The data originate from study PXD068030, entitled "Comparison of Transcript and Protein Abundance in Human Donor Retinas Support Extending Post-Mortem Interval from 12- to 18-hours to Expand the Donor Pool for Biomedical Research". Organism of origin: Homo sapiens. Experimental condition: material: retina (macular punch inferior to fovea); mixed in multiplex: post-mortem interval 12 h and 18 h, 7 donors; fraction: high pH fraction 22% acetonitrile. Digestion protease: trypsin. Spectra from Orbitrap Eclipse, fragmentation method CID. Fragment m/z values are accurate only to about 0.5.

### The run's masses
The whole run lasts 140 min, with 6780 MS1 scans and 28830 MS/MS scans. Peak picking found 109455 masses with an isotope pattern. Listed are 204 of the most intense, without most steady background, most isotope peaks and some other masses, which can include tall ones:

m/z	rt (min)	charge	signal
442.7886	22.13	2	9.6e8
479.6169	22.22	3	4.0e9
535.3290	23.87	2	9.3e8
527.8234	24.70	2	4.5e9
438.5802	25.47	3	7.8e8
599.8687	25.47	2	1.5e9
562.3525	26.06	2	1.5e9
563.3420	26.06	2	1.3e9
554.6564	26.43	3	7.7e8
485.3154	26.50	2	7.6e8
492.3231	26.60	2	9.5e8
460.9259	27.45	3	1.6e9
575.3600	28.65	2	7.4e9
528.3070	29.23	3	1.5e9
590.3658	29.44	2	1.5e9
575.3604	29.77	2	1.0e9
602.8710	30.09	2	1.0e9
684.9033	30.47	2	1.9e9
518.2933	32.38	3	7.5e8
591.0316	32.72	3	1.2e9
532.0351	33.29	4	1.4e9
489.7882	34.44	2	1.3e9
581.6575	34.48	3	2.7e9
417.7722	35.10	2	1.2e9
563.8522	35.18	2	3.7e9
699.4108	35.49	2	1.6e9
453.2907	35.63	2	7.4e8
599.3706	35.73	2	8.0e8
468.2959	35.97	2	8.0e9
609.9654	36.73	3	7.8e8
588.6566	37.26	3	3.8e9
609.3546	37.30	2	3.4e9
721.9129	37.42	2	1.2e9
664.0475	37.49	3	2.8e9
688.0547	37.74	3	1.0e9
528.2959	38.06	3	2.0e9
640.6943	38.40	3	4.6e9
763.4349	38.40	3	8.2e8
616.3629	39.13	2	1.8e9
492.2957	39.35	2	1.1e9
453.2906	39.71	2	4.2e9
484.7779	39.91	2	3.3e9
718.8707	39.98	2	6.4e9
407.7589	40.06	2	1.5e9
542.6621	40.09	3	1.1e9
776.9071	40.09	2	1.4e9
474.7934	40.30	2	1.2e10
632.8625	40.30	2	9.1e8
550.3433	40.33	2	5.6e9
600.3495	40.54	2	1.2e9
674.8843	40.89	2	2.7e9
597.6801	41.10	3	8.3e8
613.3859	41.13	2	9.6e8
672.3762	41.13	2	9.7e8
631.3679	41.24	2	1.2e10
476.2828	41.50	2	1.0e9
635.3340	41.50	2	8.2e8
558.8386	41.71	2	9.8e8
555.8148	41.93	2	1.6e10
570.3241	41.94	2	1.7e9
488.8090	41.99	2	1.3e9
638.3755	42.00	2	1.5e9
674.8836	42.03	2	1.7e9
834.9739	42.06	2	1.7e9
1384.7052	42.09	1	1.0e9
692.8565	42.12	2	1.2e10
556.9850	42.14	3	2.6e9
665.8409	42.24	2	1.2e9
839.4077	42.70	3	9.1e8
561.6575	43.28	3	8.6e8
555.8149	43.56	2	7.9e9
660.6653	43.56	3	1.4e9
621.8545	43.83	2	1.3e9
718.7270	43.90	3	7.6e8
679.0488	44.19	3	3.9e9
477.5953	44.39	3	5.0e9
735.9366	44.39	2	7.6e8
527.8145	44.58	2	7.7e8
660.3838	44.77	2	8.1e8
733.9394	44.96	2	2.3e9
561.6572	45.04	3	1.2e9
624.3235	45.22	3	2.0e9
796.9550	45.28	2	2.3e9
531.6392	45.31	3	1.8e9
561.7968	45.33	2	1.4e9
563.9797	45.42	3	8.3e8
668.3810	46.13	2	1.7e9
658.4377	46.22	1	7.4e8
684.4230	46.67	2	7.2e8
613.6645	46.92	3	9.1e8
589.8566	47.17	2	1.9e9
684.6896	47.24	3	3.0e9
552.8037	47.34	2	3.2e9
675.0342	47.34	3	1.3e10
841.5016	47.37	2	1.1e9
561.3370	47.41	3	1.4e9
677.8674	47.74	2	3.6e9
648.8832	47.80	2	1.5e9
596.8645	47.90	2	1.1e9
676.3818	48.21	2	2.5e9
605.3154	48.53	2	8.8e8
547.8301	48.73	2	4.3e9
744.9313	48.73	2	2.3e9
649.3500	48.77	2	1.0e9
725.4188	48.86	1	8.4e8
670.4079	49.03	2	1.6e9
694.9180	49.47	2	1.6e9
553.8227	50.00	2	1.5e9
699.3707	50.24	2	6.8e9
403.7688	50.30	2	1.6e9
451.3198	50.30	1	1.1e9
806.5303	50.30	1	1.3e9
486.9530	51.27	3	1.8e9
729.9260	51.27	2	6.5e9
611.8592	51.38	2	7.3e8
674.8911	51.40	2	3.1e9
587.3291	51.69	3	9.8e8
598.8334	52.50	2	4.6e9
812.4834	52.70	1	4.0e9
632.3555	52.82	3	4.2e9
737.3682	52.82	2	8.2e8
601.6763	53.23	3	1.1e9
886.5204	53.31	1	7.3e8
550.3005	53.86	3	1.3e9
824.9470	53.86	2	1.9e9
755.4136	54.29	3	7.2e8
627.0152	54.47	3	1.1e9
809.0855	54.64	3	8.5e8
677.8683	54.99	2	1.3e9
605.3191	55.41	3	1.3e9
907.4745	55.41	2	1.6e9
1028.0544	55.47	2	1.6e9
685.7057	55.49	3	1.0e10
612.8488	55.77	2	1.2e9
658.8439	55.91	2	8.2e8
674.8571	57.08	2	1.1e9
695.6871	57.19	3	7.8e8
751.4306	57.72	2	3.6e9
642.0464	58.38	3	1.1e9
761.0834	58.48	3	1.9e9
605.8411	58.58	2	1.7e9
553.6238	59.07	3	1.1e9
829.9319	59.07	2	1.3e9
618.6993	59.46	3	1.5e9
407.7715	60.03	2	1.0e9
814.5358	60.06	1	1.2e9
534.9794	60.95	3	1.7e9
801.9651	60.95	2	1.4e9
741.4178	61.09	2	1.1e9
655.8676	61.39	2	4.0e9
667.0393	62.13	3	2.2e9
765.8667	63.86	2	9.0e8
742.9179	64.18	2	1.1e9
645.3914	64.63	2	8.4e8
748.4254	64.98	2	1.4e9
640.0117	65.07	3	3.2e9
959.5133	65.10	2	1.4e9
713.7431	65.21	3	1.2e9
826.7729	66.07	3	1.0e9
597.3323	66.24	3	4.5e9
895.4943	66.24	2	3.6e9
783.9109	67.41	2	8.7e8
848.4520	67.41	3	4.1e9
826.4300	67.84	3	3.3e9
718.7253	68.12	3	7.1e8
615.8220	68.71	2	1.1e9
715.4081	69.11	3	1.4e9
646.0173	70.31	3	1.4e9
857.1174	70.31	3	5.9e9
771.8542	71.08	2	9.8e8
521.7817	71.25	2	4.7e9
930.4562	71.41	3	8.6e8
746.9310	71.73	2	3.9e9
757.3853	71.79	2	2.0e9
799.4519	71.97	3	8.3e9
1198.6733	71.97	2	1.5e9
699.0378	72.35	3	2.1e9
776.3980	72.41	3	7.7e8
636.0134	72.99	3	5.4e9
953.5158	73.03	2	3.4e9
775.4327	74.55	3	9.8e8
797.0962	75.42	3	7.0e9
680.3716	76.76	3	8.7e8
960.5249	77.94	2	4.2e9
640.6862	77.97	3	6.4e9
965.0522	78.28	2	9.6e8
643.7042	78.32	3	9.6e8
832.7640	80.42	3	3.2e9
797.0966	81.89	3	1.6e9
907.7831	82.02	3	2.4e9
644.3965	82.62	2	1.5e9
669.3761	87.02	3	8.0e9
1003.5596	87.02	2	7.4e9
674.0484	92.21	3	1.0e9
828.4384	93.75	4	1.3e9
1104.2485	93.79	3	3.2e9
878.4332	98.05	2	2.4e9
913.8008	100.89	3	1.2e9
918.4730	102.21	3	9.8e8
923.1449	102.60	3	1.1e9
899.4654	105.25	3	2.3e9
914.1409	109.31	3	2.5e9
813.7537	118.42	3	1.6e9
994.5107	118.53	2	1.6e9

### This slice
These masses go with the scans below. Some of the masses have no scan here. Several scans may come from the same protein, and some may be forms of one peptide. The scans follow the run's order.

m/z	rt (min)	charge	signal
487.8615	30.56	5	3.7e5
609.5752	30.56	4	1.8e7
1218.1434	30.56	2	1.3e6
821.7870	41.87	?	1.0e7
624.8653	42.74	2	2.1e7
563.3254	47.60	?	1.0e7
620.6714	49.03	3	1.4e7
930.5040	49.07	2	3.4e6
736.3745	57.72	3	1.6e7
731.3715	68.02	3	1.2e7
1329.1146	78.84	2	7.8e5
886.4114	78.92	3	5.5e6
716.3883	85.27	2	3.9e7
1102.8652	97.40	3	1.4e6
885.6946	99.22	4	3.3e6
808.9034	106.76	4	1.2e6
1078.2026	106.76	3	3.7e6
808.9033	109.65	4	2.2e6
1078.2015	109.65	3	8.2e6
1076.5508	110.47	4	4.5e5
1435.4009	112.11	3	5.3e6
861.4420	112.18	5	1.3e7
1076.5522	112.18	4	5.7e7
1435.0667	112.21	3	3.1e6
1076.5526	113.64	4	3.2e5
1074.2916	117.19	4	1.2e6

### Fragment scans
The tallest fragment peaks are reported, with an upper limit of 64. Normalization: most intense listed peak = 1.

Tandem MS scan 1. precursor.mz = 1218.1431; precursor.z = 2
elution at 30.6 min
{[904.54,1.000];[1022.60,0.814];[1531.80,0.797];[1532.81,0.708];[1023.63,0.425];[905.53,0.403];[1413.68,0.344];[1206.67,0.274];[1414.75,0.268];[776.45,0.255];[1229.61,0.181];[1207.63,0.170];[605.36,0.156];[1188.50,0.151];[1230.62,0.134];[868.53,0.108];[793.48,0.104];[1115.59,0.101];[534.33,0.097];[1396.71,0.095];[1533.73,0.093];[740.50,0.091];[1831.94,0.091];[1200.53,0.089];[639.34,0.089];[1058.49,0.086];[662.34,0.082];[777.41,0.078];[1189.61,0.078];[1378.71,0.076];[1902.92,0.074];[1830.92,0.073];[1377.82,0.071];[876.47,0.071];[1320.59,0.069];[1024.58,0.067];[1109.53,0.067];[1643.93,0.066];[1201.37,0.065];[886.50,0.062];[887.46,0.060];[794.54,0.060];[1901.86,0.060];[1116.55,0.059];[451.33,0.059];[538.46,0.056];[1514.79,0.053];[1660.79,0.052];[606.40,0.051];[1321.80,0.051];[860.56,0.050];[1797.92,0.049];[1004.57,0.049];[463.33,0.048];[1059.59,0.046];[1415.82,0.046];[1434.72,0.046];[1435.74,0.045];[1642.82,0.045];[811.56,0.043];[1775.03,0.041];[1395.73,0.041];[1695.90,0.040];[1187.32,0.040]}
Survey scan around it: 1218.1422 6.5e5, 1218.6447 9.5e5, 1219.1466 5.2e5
Top hit: [TMTpro]-SAAAGNQPGGNPSPGGATTSK[TMTpro] - 99%
Annotation: b7 904.54, y8 1022.60, y14 1531.80, y14 M+1 1532.81, y8 M+1 1023.63, b7 M+1 905.53, b13 1413.68, y10 1206.67, b13 M+1 1414.75, b6 776.45, b11 1229.61, y10 M+1 1207.63, b4 605.36, b11 M+1 1230.62, y6 868.53, y5-H2O 793.48, b10 1115.59, b3 534.33, b13-NH3 1396.71, y4 740.50, y17 M+1 1831.94, y3 639.34, b9 1058.49, b5 662.34, b6 M+1 777.41, y12 M+1 1378.71, y18 M+1 1902.92, y17 1830.92, y12 1377.82, a7 876.47, y11 1320.59, y9 1109.53, b7-H2O 886.50, y18 1901.86, b10 M+1 1116.55, y1 451.33, y2 538.46, y14-NH3 1514.79, b4 M+1 606.40, y8-H2O 1004.57, b2 463.33, b9 M+1 1059.59, y13 1434.72, y13 M+1 1435.74, y15-NH3 1642.82, y5 811.56, b13-H2O 1395.73, b17 1695.90

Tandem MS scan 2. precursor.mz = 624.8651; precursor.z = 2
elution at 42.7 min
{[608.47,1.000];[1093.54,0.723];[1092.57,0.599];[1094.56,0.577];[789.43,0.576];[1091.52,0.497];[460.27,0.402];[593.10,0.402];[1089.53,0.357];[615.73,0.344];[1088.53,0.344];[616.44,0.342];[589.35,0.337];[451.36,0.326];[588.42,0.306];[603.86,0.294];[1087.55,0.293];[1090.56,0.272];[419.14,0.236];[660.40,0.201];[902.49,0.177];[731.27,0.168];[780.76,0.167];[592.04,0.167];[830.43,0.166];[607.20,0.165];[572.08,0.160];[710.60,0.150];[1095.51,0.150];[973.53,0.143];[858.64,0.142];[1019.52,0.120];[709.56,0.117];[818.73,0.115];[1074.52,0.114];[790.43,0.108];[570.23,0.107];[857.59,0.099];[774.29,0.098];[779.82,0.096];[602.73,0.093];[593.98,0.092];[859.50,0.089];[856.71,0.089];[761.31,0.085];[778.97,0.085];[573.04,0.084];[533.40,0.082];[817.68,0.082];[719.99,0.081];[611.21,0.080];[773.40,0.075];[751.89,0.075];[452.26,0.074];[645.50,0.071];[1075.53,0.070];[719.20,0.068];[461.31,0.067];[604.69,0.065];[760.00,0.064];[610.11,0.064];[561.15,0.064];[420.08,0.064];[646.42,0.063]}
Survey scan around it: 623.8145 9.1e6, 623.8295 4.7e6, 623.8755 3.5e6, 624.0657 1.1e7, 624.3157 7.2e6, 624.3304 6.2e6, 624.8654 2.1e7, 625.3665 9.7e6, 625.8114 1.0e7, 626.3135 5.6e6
Top hit: [TMTpro]-NGIAELATR - 99%
Annotation: b5 789.43, y4 460.27, p-H2O++ 615.73, y5 or b3 589.35, b1 419.14, y6 or b4 660.40, b6 902.49, y8 830.43, b7 973.53, b8 1074.52, b5 M+1 790.43, y7 773.40, b8 M+1 1075.53, y4 M+1 461.31, b1 M+1 420.08

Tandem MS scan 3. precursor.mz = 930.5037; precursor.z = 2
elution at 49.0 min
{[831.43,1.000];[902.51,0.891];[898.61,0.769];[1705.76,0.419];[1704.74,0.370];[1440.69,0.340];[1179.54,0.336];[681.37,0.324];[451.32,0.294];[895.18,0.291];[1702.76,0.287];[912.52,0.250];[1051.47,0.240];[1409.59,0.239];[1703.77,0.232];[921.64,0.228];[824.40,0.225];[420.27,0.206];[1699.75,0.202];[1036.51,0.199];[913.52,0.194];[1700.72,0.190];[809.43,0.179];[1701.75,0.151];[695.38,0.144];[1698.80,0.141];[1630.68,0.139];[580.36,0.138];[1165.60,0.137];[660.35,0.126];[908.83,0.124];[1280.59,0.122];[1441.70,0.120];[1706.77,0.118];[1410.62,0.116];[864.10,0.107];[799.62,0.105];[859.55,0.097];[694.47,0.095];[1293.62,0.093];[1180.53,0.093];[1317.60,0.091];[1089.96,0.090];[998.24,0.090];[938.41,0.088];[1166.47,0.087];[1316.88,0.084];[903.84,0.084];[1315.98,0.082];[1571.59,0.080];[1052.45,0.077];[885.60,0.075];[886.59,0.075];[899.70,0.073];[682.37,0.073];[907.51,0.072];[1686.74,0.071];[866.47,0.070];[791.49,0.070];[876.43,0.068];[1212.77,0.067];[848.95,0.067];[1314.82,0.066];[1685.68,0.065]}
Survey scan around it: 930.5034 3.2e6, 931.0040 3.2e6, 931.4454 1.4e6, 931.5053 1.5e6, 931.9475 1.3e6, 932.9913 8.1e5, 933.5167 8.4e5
Top hit: [TMTpro]-DFQENLQTEK[TMTpro] - 99%
Annotation: y9 1440.69, b7 1179.54, y3 681.37, y1 451.32, b6 1051.47, b9 1409.59, p-H2O++ 921.64, b4 824.40, b1 420.27, y6 1036.51, y4 809.43, b3 695.38, y2 580.36, y7 1165.60, b8 1280.59, y9 M+1 1441.70, b9 M+1 1410.62, y8 1293.62, b7 M+1 1180.53, b5 938.41, y7 M+1 1166.47, b6 M+1 1052.45, y3 M+1 682.37, y4-H2O 791.49

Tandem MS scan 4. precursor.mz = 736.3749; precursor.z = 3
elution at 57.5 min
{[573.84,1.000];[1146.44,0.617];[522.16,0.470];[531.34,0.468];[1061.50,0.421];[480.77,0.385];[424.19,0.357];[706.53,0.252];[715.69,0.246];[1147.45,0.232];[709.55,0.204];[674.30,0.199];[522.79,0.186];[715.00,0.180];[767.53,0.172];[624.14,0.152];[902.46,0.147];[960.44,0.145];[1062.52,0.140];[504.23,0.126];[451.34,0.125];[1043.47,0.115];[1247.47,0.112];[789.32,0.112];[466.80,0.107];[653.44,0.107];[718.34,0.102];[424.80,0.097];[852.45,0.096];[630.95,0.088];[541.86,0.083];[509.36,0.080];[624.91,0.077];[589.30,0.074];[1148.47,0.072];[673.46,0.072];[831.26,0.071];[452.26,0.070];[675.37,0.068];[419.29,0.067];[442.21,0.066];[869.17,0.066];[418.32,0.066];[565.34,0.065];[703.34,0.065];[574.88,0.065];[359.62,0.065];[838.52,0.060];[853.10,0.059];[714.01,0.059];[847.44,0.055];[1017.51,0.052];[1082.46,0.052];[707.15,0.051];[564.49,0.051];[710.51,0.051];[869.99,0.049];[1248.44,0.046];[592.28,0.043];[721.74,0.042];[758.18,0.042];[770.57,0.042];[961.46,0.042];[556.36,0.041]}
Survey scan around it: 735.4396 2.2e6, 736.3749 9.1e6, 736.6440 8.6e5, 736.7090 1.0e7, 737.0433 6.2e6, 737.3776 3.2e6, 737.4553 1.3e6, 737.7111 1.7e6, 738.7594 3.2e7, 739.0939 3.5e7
Top hit: [TMTpro]-FHEEITPM[Oxidation]LDGITNNR - 99%
Annotation: y10++ 573.84, y10 1146.44, b6++ 531.34, b6 1061.50, b5++ 480.77, a1 424.19, y10 M+1 1147.45, y6 674.30, b10++ 767.53, y11++ 624.14, y8 902.46, b5 960.44, b6 M+1 1062.52, y4 504.23, b6-H2O 1043.47, y11 1247.47, y7 789.32, b8++ 653.44, b3 718.34, b12++ 852.45, b2 589.30, y6 M+1 675.37, b3++ 359.62, b4 847.44, y11 M+1 1248.44, b5 M+1 961.46

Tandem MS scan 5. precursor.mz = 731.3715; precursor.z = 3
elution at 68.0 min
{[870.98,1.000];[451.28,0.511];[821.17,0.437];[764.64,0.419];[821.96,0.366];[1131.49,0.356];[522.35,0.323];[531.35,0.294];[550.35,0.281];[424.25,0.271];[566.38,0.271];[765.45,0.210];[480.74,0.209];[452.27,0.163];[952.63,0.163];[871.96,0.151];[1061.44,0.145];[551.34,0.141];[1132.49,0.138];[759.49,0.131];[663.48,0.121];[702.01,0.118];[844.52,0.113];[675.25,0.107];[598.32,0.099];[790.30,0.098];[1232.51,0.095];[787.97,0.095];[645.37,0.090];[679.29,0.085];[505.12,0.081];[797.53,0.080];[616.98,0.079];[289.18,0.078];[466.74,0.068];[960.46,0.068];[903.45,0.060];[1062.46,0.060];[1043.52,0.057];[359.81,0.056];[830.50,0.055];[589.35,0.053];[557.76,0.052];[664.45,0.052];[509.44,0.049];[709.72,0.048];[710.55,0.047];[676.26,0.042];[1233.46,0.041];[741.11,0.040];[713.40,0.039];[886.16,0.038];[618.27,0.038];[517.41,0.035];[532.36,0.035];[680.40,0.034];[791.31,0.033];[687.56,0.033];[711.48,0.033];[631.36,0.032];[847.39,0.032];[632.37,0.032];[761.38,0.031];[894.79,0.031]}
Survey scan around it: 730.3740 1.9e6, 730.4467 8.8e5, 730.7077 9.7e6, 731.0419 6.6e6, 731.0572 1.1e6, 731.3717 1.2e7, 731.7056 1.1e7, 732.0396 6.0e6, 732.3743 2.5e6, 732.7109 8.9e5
Compared with scan 4, the neutral mass is about 15.01 Da lighter. Recurring here: scan 4's b2, b3++, b4, b5, b5++, b6 and b6++. Moved by the same mass, divided by the ion's charge: that scan's b12++ to 844.52, y10 to 1131.49, y10++ to 566.38, y11 to 1232.51, y11++ to 616.98.
Top hit: [TMTpro]-FHEEITPMLDGITN[Deamidated]NR - 95%
Annotation: y15++ 870.98, y10 1131.49, b6++ 531.35, a1 or b4++ 424.25, y10++ 566.38, b5++ 480.74, b14++ 952.63, b6 1061.44, y10 M+1 1132.49, b10++ 759.49, b9++ 702.01, b12++ 844.52, y6 675.25, y7 790.30, y11 1232.51, b11++ 787.97, b8++ 645.37, y4 505.12, y11++ 616.98, y2 289.18, b5 960.46, y8 903.45, b6 M+1 1062.46, b6-H2O 1043.52, b3++ 359.81, b2 589.35, y6 M+1 676.26, y11 M+1 1233.46, y5 618.27, y7 M+1 791.31, b4 847.39

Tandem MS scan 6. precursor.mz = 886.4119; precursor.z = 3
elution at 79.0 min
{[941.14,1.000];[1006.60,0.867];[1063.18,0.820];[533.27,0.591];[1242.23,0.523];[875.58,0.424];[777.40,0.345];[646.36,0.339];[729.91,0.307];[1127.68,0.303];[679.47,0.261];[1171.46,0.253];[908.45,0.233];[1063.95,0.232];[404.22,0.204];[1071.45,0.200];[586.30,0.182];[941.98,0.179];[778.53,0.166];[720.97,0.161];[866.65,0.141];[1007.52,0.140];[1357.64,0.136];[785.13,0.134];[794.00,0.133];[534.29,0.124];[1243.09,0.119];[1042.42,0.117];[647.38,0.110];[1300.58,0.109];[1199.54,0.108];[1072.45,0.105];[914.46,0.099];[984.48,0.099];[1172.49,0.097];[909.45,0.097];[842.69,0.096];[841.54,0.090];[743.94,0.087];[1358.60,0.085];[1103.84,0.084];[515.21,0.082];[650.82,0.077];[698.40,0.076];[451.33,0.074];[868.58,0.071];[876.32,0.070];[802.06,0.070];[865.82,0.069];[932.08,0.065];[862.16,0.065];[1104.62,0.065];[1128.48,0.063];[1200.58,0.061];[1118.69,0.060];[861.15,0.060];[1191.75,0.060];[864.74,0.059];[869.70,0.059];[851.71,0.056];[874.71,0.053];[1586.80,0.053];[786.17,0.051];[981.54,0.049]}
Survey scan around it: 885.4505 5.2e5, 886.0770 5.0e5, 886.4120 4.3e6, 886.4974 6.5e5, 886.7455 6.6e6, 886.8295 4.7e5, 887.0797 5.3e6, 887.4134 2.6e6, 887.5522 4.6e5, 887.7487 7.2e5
Top hit: [TMTpro]-TYESEQEWTQYMMLEQTR - 99%
Annotation: b12++ 941.14, b13++ 1006.60, b14++ 1063.18, y4 533.27, b17++ 1242.23, b11++ 875.58, y6 777.40, y5 646.36, b9++ 729.91, b15++ 1127.68, b8++ 679.47, b7 1171.46, y7 908.45, y3 404.22, y8 1071.45, b7++ 586.30, y6 M+1 778.53, b9-H2O++ 720.97, b11-H2O++ 866.65, b8 1357.64, b10-H2O++ 785.13, b10++ 794.00, y4 M+1 534.29, b6 1042.42, y5 M+1 647.38, y10 1300.58, y9 1199.54, y8 M+1 1072.45, b5 914.46, b7 M+1 1172.49, y7 M+1 909.45, y11++ 743.94, b8 M+1 1358.60, y4-H2O 515.21, y10++ 650.82, b3 698.40, b12-H2O++ 932.08, y9 M+1 1200.58, b15-H2O++ 1118.69, b16++ 1191.75, b10 1586.80

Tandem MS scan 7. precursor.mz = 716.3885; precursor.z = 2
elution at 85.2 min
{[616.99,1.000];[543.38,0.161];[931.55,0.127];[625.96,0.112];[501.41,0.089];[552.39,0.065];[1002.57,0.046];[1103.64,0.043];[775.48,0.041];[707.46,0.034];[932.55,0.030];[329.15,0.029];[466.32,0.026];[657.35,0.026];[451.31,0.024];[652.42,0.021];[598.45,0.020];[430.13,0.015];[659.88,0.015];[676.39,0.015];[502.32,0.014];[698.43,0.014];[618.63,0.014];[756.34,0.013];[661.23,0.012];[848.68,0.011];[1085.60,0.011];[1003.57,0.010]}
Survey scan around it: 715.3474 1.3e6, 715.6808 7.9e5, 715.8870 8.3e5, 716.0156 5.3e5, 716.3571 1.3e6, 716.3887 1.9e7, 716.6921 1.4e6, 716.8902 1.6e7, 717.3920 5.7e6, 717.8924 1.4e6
Top hit: [TMTpro]-EEIVGVATFY - 99%
Annotation: b6 931.55, y4 501.41, b7 1002.57, b8 1103.64, b4 775.48, p-H2O++ 707.46, b6 M+1 932.55, y2 329.15, y6 657.35, b3 676.39, y4 M+1 502.32, b8-H2O 1085.60, b7 M+1 1003.57

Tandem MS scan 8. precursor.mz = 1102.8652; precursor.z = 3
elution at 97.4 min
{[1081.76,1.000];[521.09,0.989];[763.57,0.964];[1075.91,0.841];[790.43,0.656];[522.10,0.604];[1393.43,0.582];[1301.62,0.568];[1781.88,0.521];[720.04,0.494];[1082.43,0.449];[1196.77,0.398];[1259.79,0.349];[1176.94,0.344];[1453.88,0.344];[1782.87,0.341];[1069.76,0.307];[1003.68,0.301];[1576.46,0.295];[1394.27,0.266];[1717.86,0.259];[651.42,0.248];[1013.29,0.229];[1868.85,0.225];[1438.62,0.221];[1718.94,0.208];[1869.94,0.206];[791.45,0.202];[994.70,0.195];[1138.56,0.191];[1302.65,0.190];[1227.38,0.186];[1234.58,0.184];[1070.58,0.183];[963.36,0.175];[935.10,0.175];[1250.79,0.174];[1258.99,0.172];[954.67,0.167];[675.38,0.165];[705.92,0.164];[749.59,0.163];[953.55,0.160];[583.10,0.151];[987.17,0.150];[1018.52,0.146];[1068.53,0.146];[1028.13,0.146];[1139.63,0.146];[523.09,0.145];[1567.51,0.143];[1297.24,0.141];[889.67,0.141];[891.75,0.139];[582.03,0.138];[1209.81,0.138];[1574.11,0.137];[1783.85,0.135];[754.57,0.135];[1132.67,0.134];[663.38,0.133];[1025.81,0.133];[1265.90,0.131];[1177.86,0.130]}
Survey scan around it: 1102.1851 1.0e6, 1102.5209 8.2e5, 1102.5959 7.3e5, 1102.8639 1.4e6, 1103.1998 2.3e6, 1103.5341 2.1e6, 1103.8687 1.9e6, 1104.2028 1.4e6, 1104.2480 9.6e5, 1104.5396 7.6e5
Top hit: [TMTpro]-EAAVDFSNYHSPSSM[Oxidation]EESEIIFDLLR - 90%
Annotation: b11++ 763.57, b5 790.43, b9 1301.62, y15 1781.88, b10++ 720.04, b23++ 1453.88, y15 M+1 1782.87, y17++ 1003.68, b9++ 651.42, y16 1868.85, b10 1438.62, y16 M+1 1869.94, b5 M+1 791.45, y17-H2O++ 994.70, b8 1138.56, b9 M+1 1302.65, y10 1234.58, y16++ or y24+++ 935.10, y21++ 1258.99, b4 675.38, y8 1018.52, b16-H2O++ 1028.13, b8 M+1 1139.63, y7 889.67, y15++ 891.75, b19++ 1209.81, y5 663.38

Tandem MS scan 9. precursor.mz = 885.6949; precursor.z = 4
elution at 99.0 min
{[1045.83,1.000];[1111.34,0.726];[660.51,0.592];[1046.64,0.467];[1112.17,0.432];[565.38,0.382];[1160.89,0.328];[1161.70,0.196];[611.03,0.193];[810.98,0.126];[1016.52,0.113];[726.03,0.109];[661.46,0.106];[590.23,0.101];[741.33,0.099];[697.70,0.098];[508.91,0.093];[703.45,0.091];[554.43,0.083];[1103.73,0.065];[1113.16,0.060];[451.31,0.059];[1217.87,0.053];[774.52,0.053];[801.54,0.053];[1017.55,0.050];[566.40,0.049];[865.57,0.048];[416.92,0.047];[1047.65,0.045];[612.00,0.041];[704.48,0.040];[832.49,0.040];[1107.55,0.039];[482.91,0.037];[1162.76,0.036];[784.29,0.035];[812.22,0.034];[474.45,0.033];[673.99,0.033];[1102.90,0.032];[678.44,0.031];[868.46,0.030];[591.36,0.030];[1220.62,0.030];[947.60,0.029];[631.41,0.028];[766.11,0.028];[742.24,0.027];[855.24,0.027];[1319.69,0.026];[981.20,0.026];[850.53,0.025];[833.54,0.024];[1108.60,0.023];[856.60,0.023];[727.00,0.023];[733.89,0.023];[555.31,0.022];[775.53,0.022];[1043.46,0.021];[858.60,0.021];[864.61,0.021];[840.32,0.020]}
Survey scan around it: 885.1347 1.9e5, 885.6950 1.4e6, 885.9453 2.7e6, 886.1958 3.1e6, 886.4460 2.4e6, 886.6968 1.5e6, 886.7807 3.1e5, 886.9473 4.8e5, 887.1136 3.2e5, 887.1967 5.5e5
Top hit: [TMTpro]-DAVLEDC[Carbamidomethyl]LVMPDQEIVFPLDM[Oxidation]GIVGHVAH - 75%; [TMTpro]-DAVLEDC[Carbamidomethyl]LVMPDQEIVFP[Oxidation]LDMGIVGHVAH - 15%
Annotation (best match): y19++ 1045.83, y20++ 1111.34, b9++ 660.51, y21++ 1160.89, b8++ 611.03, y15++ 810.98, b10++ 726.03, b3 590.23, y20+++ 741.33, y19+++ 697.70, b4 703.45, b7++ 554.43, b4 M+1 704.48, b5 832.49, b7 1107.55, b3 M+1 591.36, b8 1220.62, b6 947.60, b9 1319.69, b5 M+1 833.54, b7 M+1 1108.60

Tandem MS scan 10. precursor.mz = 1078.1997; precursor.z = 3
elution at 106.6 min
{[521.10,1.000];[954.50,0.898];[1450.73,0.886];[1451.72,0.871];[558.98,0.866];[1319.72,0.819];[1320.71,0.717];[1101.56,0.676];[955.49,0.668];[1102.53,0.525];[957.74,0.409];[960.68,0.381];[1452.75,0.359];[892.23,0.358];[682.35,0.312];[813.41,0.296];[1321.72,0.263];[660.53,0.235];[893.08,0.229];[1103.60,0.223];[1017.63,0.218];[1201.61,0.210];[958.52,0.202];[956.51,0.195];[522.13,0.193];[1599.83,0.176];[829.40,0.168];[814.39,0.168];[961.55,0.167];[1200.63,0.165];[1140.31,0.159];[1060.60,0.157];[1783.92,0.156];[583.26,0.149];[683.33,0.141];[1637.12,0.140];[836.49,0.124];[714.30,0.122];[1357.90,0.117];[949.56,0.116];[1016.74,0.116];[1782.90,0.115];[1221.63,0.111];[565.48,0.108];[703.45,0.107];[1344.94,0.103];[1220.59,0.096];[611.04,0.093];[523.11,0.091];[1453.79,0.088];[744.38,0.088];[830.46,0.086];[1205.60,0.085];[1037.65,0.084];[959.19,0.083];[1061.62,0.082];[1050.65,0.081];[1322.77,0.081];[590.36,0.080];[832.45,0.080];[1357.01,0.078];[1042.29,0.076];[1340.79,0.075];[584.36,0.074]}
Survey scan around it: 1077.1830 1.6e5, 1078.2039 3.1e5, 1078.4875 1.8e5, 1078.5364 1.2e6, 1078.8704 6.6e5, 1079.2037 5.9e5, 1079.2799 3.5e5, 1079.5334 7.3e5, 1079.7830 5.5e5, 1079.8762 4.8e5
Top hit: [TMTpro]-DAVLEDC[Carbamidomethyl]LVMPDQEIVFPLDM[Oxidation]GIVGH - 85%; none of these - 15%
Annotation: y9 954.50, b10 1450.73, b10 M+1 1451.72, b9 1319.72, b9 M+1 1320.71, y10 1101.56, y9 M+1 955.49, y10 M+1 1102.53, y17++ 957.74, b14++ 960.68, y16++ 892.23, b9++ 660.53, y11 1200.63, b17++ 1140.31, y16 M+1 1783.92, y16 1782.90, b4 703.45, b8 1220.59, y7 744.38, b3 590.36, b5 832.45

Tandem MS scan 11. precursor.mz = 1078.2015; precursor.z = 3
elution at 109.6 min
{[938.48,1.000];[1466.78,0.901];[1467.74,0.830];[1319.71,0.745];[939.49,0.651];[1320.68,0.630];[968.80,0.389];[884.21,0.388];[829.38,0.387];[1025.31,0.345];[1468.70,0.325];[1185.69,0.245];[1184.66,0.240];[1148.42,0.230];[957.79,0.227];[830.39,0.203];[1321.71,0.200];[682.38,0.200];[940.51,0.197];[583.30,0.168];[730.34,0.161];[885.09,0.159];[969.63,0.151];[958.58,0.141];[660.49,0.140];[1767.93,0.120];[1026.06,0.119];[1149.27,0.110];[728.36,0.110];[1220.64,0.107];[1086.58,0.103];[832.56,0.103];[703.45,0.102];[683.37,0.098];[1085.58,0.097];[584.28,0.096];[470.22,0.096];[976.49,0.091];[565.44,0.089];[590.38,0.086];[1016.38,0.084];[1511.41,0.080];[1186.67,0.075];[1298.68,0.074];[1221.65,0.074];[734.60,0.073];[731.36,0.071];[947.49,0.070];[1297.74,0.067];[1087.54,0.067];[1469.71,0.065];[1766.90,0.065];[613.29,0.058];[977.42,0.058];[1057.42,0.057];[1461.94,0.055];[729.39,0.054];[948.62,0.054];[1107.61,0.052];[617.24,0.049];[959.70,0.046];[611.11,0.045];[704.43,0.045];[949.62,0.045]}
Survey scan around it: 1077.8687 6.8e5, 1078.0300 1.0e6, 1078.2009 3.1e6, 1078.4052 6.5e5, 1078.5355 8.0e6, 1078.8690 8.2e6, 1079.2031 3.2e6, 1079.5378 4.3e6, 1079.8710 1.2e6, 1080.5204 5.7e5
The same precursor as scan 10, but 3 min later. A modification may sit on another residue here, which would move the fragments between the two sites. Shared peaks include that scan's b3, b4, b5, b8, b9, b9++ and y17++.
Top hit: [TMTpro]-DAVLEDC[Carbamidomethyl]LVM[Oxidation]PDQEIVFPLDMGIVGH - 98%
Annotation: y9 938.48, b10 1466.78, b10 M+1 1467.74, b9 1319.71, y9 M+1 939.49, b9 M+1 1320.68, b14++ 968.80, y16++ 884.21, b15++ 1025.31, y11 1184.66, b17++ 1148.42, y17++ 957.79, b9++ 660.49, y7 728.36, b8 1220.64, b5 832.56, b4 703.45, y10 1085.58, b3 590.38, b8 M+1 1221.65, b6 947.49, y12 1297.74, y16 1766.90, y6 613.29, y7 M+1 729.39, b6 M+1 948.62, b7 1107.61, b4 M+1 704.43

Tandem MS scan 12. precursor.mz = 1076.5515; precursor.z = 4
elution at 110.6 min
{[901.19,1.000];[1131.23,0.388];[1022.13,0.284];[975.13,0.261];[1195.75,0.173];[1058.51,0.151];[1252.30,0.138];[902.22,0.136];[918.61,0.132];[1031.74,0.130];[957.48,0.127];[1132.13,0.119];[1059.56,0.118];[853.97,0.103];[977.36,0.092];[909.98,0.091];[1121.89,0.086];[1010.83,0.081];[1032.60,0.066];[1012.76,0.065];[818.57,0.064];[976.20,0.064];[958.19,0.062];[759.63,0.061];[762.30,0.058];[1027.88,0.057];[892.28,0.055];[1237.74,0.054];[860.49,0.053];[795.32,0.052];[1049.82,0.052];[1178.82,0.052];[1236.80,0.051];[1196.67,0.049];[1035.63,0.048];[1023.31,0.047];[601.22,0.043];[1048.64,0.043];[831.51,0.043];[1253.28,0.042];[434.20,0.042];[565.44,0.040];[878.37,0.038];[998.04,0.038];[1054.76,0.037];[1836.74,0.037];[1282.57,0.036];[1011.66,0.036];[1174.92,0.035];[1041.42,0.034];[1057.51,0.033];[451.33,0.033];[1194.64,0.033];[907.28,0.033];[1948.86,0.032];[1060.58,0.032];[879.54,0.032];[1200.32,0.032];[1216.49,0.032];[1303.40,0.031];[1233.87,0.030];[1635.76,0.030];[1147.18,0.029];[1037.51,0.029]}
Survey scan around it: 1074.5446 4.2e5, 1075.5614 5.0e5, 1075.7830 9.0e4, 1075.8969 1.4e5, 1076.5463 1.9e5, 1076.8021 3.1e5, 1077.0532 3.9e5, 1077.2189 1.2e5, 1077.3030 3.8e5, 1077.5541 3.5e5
Top hit: [TMTpro]-EPWEC[Carbamidomethyl]EEEELAEILQAELPDADK[TMTpro]YEINK[TMTpro] - 90%
Annotation: y10++ 901.19, b16++ 1131.23, y12++ 1022.13, b13++ 975.13, b17++ 1195.75, b18++ 1252.30, b12++ 918.61, b14++ 1031.74, y11++ 957.48, b11++ 853.97, y14++ 1121.89, y7++ 759.63, y2 565.44, y1 451.33, b13 1948.86, b10 1635.76

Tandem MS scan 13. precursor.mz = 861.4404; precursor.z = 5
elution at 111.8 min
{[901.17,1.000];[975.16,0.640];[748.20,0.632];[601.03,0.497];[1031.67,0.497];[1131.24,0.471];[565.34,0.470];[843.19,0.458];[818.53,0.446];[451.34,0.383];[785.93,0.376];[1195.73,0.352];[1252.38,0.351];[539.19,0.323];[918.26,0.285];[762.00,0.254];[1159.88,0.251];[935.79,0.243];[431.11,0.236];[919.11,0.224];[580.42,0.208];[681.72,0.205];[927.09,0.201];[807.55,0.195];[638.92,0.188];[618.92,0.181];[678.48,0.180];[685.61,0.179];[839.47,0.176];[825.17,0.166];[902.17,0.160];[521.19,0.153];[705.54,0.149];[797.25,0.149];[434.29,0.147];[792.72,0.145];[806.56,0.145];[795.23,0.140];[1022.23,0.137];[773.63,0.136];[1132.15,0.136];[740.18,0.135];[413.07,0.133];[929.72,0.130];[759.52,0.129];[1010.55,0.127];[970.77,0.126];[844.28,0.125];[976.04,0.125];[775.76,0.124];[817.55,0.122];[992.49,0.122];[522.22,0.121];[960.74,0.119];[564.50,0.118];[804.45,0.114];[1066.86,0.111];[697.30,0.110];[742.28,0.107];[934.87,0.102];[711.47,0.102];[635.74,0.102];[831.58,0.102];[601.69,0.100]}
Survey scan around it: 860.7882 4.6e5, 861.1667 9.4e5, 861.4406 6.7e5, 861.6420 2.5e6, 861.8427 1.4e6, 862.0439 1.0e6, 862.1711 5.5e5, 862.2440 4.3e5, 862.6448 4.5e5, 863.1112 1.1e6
The same neutral mass as scan 12, at another charge. Recurring here: scan 12's b14++, b16++, b17++, b18++, y1, y2, y7++ and y10++.
Top hit: [TMTpro]-EPWEC[Carbamidomethyl]EEEELAEILQAELPDADK[TMTpro]YEINK[TMTpro] - 99%
Annotation: y10++ 901.17, b13++ 975.16, y14+++ 748.20, b14++ 1031.67, b16++ 1131.24, y2 565.34, b10++ or a4 818.53, y1 451.34, y15+++ 785.93, b17++ 1195.73, b18++ 1252.38, y4 807.55, y3 678.48, b1 434.29, y7++ 759.52

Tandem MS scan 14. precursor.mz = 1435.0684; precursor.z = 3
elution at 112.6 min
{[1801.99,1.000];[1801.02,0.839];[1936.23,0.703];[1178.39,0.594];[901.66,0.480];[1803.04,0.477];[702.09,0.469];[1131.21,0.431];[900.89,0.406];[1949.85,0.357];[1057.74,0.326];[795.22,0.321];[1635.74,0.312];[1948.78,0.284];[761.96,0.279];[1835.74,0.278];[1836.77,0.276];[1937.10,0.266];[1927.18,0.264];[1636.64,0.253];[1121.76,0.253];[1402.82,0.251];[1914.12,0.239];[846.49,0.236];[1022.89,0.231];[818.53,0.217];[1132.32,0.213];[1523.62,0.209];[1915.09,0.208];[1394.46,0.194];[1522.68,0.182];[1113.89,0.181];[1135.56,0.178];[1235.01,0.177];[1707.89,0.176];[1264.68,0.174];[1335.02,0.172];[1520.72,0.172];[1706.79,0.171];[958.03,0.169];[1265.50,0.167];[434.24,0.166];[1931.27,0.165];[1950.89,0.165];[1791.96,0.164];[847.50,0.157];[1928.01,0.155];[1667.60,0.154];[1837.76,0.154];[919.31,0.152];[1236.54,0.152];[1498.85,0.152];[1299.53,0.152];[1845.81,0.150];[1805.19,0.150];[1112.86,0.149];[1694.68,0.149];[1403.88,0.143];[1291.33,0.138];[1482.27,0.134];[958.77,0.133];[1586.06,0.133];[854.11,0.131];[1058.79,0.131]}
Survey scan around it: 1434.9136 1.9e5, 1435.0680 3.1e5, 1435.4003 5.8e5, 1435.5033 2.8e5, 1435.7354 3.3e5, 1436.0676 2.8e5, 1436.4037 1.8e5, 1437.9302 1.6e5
The same neutral mass as scan 12, at another charge, but 2 min later. Recurring here: scan 12's b10, b11++, b13, b16++, y10++ and y14++.
Top hit: [TMTpro]-EPWEC[Carbamidomethyl]EEEELAEILQAELPDADK[TMTpro]YEINK[TMTpro] - 99%
Annotation: y10 M+1 1801.99, y10 1801.02, y15++ 1178.39, y6++ 702.09, b16++ 1131.21, y10++ 900.89, b13 M+1 1949.85, y13++ 1057.74, y8++ 795.22, b10 1635.74, b13 1948.78, b9++ 761.96, b12 1835.74, b12 M+1 1836.77, b27++ 1927.18, b10 M+1 1636.64, y14++ 1121.76, y6 1402.82, y11 1914.12, b4 846.49, b10++ or a4 818.53, b9 M+1 1523.62, y11 M+1 1915.09, b9 1522.68, b6 1135.56, y16++ 1235.01, b11 M+1 1707.89, b7 1264.68, y18++ 1335.02, y21++ 1520.72, b11 1706.79, b7 M+1 1265.50, b1 434.24, b4 M+1 847.50, b23++ 1667.60, a7 1236.54, y17++ 1299.53, y14-H2O++ 1112.86, y6 M+1 1403.88, b11++ 854.11

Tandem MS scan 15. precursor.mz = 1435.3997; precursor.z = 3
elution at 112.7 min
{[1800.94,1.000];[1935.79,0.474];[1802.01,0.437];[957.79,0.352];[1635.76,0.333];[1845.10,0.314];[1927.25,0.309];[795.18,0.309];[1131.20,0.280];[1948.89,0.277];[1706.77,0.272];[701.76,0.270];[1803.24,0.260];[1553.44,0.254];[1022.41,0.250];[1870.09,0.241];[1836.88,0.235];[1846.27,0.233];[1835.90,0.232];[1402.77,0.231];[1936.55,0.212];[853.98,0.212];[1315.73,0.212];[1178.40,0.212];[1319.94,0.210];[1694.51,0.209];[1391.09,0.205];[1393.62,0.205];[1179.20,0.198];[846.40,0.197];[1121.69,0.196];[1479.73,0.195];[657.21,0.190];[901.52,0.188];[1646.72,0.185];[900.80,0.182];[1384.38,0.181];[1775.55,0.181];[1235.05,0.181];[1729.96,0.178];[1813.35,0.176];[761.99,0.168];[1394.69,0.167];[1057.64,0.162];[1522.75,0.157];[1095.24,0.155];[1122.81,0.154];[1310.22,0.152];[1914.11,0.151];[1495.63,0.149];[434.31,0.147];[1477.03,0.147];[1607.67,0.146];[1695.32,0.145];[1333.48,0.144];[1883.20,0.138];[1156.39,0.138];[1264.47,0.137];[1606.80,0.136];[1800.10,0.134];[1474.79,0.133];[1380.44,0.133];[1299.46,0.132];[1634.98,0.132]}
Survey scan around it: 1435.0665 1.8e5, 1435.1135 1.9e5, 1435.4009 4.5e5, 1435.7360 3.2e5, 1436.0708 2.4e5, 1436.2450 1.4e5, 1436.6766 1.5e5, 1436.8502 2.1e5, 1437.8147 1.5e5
Top hit: [TMTpro]-EPWEC[Carbamidomethyl]EEEELAEILQAELPDADK[TMTpro]YEINK[TMTpro] selected as M+1 - 99%
Annotation: y10 1800.94, y27++ 1935.79, y10 M+1 1802.01, y11++ 957.79, b10 1635.76, b27++ 1927.25, y8++ 795.18, b16++ 1131.20, b13 1948.89, b11 1706.77, y12++ or b14-H2O++ 1022.41, b26++ 1870.09, b12 M+1 1836.88, b12 1835.90, y6 1402.77, y15++ 1178.40, b8 or b21++ 1393.62, b4 846.40, y14++ 1121.69, y16++ 1235.05, b25++ 1813.35, b9++ 761.99, y13++ 1057.64, b9 1522.75, y11 1914.11, b1 434.31, b7 1264.47, y17++ 1299.46

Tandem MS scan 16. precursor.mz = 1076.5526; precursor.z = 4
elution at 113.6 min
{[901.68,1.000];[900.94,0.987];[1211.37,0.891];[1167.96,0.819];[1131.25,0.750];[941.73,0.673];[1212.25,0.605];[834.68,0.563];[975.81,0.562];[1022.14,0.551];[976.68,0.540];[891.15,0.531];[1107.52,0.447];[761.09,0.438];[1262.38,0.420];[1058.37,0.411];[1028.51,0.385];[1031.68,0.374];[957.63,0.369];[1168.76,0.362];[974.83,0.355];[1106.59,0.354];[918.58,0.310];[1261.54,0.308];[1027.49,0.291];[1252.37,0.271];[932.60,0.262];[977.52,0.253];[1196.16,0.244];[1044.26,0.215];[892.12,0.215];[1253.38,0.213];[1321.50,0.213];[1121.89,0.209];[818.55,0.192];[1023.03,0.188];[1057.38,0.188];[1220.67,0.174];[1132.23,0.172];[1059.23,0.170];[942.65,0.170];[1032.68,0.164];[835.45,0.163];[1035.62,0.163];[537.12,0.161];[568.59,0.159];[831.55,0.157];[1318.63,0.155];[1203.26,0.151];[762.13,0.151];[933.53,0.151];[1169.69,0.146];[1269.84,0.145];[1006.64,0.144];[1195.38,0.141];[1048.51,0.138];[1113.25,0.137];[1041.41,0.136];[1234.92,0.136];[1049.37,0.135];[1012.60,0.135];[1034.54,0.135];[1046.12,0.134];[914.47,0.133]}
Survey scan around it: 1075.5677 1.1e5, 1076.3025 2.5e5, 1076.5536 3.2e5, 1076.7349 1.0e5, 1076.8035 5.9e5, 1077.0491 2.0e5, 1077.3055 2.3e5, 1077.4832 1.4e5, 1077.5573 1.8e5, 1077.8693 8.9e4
Same neutral mass as scan 14, in a different charge state. Recurring here: scan 14's b16++, y14++ and y16++.
Top hit: [TMTpro]-EPWEC[Carbamidomethyl]EEEELAEILQAELPDADK[TMTpro]YEINK[TMTpro] - 90%
Annotation: b16++ 1131.25, b14++ 1031.68, y11++ 957.63, b18++ 1252.37, y14++ 1121.89, b5 1006.64, y16++ 1234.92

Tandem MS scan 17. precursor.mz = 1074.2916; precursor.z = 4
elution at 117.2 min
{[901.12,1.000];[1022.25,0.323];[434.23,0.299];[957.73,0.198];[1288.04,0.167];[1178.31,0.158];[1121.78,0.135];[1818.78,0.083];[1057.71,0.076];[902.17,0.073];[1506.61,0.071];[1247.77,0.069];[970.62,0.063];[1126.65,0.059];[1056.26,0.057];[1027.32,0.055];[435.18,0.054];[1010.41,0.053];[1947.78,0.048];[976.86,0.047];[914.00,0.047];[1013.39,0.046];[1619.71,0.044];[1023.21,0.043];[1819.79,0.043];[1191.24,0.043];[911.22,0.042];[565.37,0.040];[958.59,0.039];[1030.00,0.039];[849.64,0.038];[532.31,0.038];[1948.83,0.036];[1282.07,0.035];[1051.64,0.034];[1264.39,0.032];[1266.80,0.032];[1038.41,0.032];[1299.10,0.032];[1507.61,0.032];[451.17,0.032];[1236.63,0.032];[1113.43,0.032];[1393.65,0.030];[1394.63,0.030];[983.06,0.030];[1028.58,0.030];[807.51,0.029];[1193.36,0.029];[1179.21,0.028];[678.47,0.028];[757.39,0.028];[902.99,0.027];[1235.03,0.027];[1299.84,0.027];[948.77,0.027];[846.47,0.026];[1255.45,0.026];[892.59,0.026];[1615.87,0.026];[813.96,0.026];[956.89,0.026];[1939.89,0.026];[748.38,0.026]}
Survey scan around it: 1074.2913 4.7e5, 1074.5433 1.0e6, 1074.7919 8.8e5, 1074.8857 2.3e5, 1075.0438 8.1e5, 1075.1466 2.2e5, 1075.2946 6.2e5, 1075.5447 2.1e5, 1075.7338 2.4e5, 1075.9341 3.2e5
Against scan 13, the neutral mass is about 9.03 Da lighter. The peaks in common include scan 13's b1, y2, y3, y4 and y10++. Moved by the same mass, divided by the ion's charge: scan 13's b17++ to 1191.24, b18++ to 1247.77.
Top hit: [TMTpro]-EPWEC[Trioxidation]EEEELAEILQAELPDADK[TMTpro]YEINK[TMTpro] - 85%; none of these - 15%
Annotation: y10++ 901.12, y12++ 1022.25, b1 434.23, y11++ 957.73, y27+++ 1288.04, y15++ 1178.31, y14++ 1121.78, y13++ 1057.71, b18++ 1247.77, y5 970.62, b1 M+1 435.18, b17++ 1191.24, y2 565.37, y4 807.51, y3 678.47, y16++ 1235.03, b4 846.47, b13 1939.89

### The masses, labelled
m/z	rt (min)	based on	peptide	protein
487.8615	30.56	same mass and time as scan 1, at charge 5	[TMTpro]-SAAAGNQPGGNPSPGGATTSK[TMTpro]	PDE6A
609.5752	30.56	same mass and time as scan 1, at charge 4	[TMTpro]-SAAAGNQPGGNPSPGGATTSK[TMTpro]	PDE6A
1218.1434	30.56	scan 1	[TMTpro]-SAAAGNQPGGNPSPGGATTSK[TMTpro]	PDE6A
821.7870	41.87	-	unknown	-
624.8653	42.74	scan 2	[TMTpro]-NGIAELATR	PDE6A
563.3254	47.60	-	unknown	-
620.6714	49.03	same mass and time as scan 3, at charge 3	[TMTpro]-DFQENLQTEK[TMTpro]	PDE6A
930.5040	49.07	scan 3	[TMTpro]-DFQENLQTEK[TMTpro]	PDE6A
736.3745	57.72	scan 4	[TMTpro]-FHEEITPM[Oxidation]LDGITNNR	PDE6A
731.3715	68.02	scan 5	[TMTpro]-FHEEITPMLDGITN[Deamidated]NR	PDE6A
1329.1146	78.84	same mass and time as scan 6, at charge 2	[TMTpro]-TYESEQEWTQYMMLEQTR	PDE6A
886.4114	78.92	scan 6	[TMTpro]-TYESEQEWTQYMMLEQTR	PDE6A
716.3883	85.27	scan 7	[TMTpro]-EEIVGVATFY	PDE6A (or a close relative)
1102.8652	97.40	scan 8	[TMTpro]-EAAVDFSNYHSPSSM[Oxidation]EESEIIFDLLR	PDE6A
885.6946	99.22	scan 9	[TMTpro]-DAVLEDC[Carbamidomethyl]LVMPDQEIVFPLDM[Oxidation]GIVGHVAH (site uncertain)	PDE6A
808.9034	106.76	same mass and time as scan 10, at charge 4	[TMTpro]-DAVLEDC[Carbamidomethyl]LVMPDQEIVFPLDM[Oxidation]GIVGH	PDE6A
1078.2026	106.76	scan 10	[TMTpro]-DAVLEDC[Carbamidomethyl]LVMPDQEIVFPLDM[Oxidation]GIVGH	PDE6A
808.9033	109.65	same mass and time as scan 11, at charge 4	[TMTpro]-DAVLEDC[Carbamidomethyl]LVM[Oxidation]PDQEIVFPLDMGIVGH	PDE6A
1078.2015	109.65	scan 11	[TMTpro]-DAVLEDC[Carbamidomethyl]LVM[Oxidation]PDQEIVFPLDMGIVGH	PDE6A
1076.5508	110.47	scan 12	[TMTpro]-EPWEC[Carbamidomethyl]EEEELAEILQAELPDADK[TMTpro]YEINK[TMTpro]	PDE6A
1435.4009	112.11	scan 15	[TMTpro]-EPWEC[Carbamidomethyl]EEEELAEILQAELPDADK[TMTpro]YEINK[TMTpro] selected as M+1	PDE6A
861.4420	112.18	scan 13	[TMTpro]-EPWEC[Carbamidomethyl]EEEELAEILQAELPDADK[TMTpro]YEINK[TMTpro]	PDE6A
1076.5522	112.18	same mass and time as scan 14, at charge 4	[TMTpro]-EPWEC[Carbamidomethyl]EEEELAEILQAELPDADK[TMTpro]YEINK[TMTpro]	PDE6A
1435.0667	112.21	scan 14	[TMTpro]-EPWEC[Carbamidomethyl]EEEELAEILQAELPDADK[TMTpro]YEINK[TMTpro]	PDE6A
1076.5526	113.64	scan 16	[TMTpro]-EPWEC[Carbamidomethyl]EEEELAEILQAELPDADK[TMTpro]YEINK[TMTpro]	PDE6A
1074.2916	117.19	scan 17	[TMTpro]-EPWEC[Trioxidation]EEEELAEILQAELPDADK[TMTpro]YEINK[TMTpro]	PDE6A

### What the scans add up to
- Scans 1, 2, 3, 4, 5, 6, 7, 8, 9, 10, 11, 12, 13, 14, 15, 16 and 17: 10 peptides of Rod cGMP-specific 3',5'-cyclic phosphodiesterase subunit alpha (PDE6A, P16499). These scans cover residues 41-76, 103-111, 118-146, 395-404, 478-505, 690-707, 791-806 and 835-855 of its 860 residues. 1 of the peptides could also come from a close relative.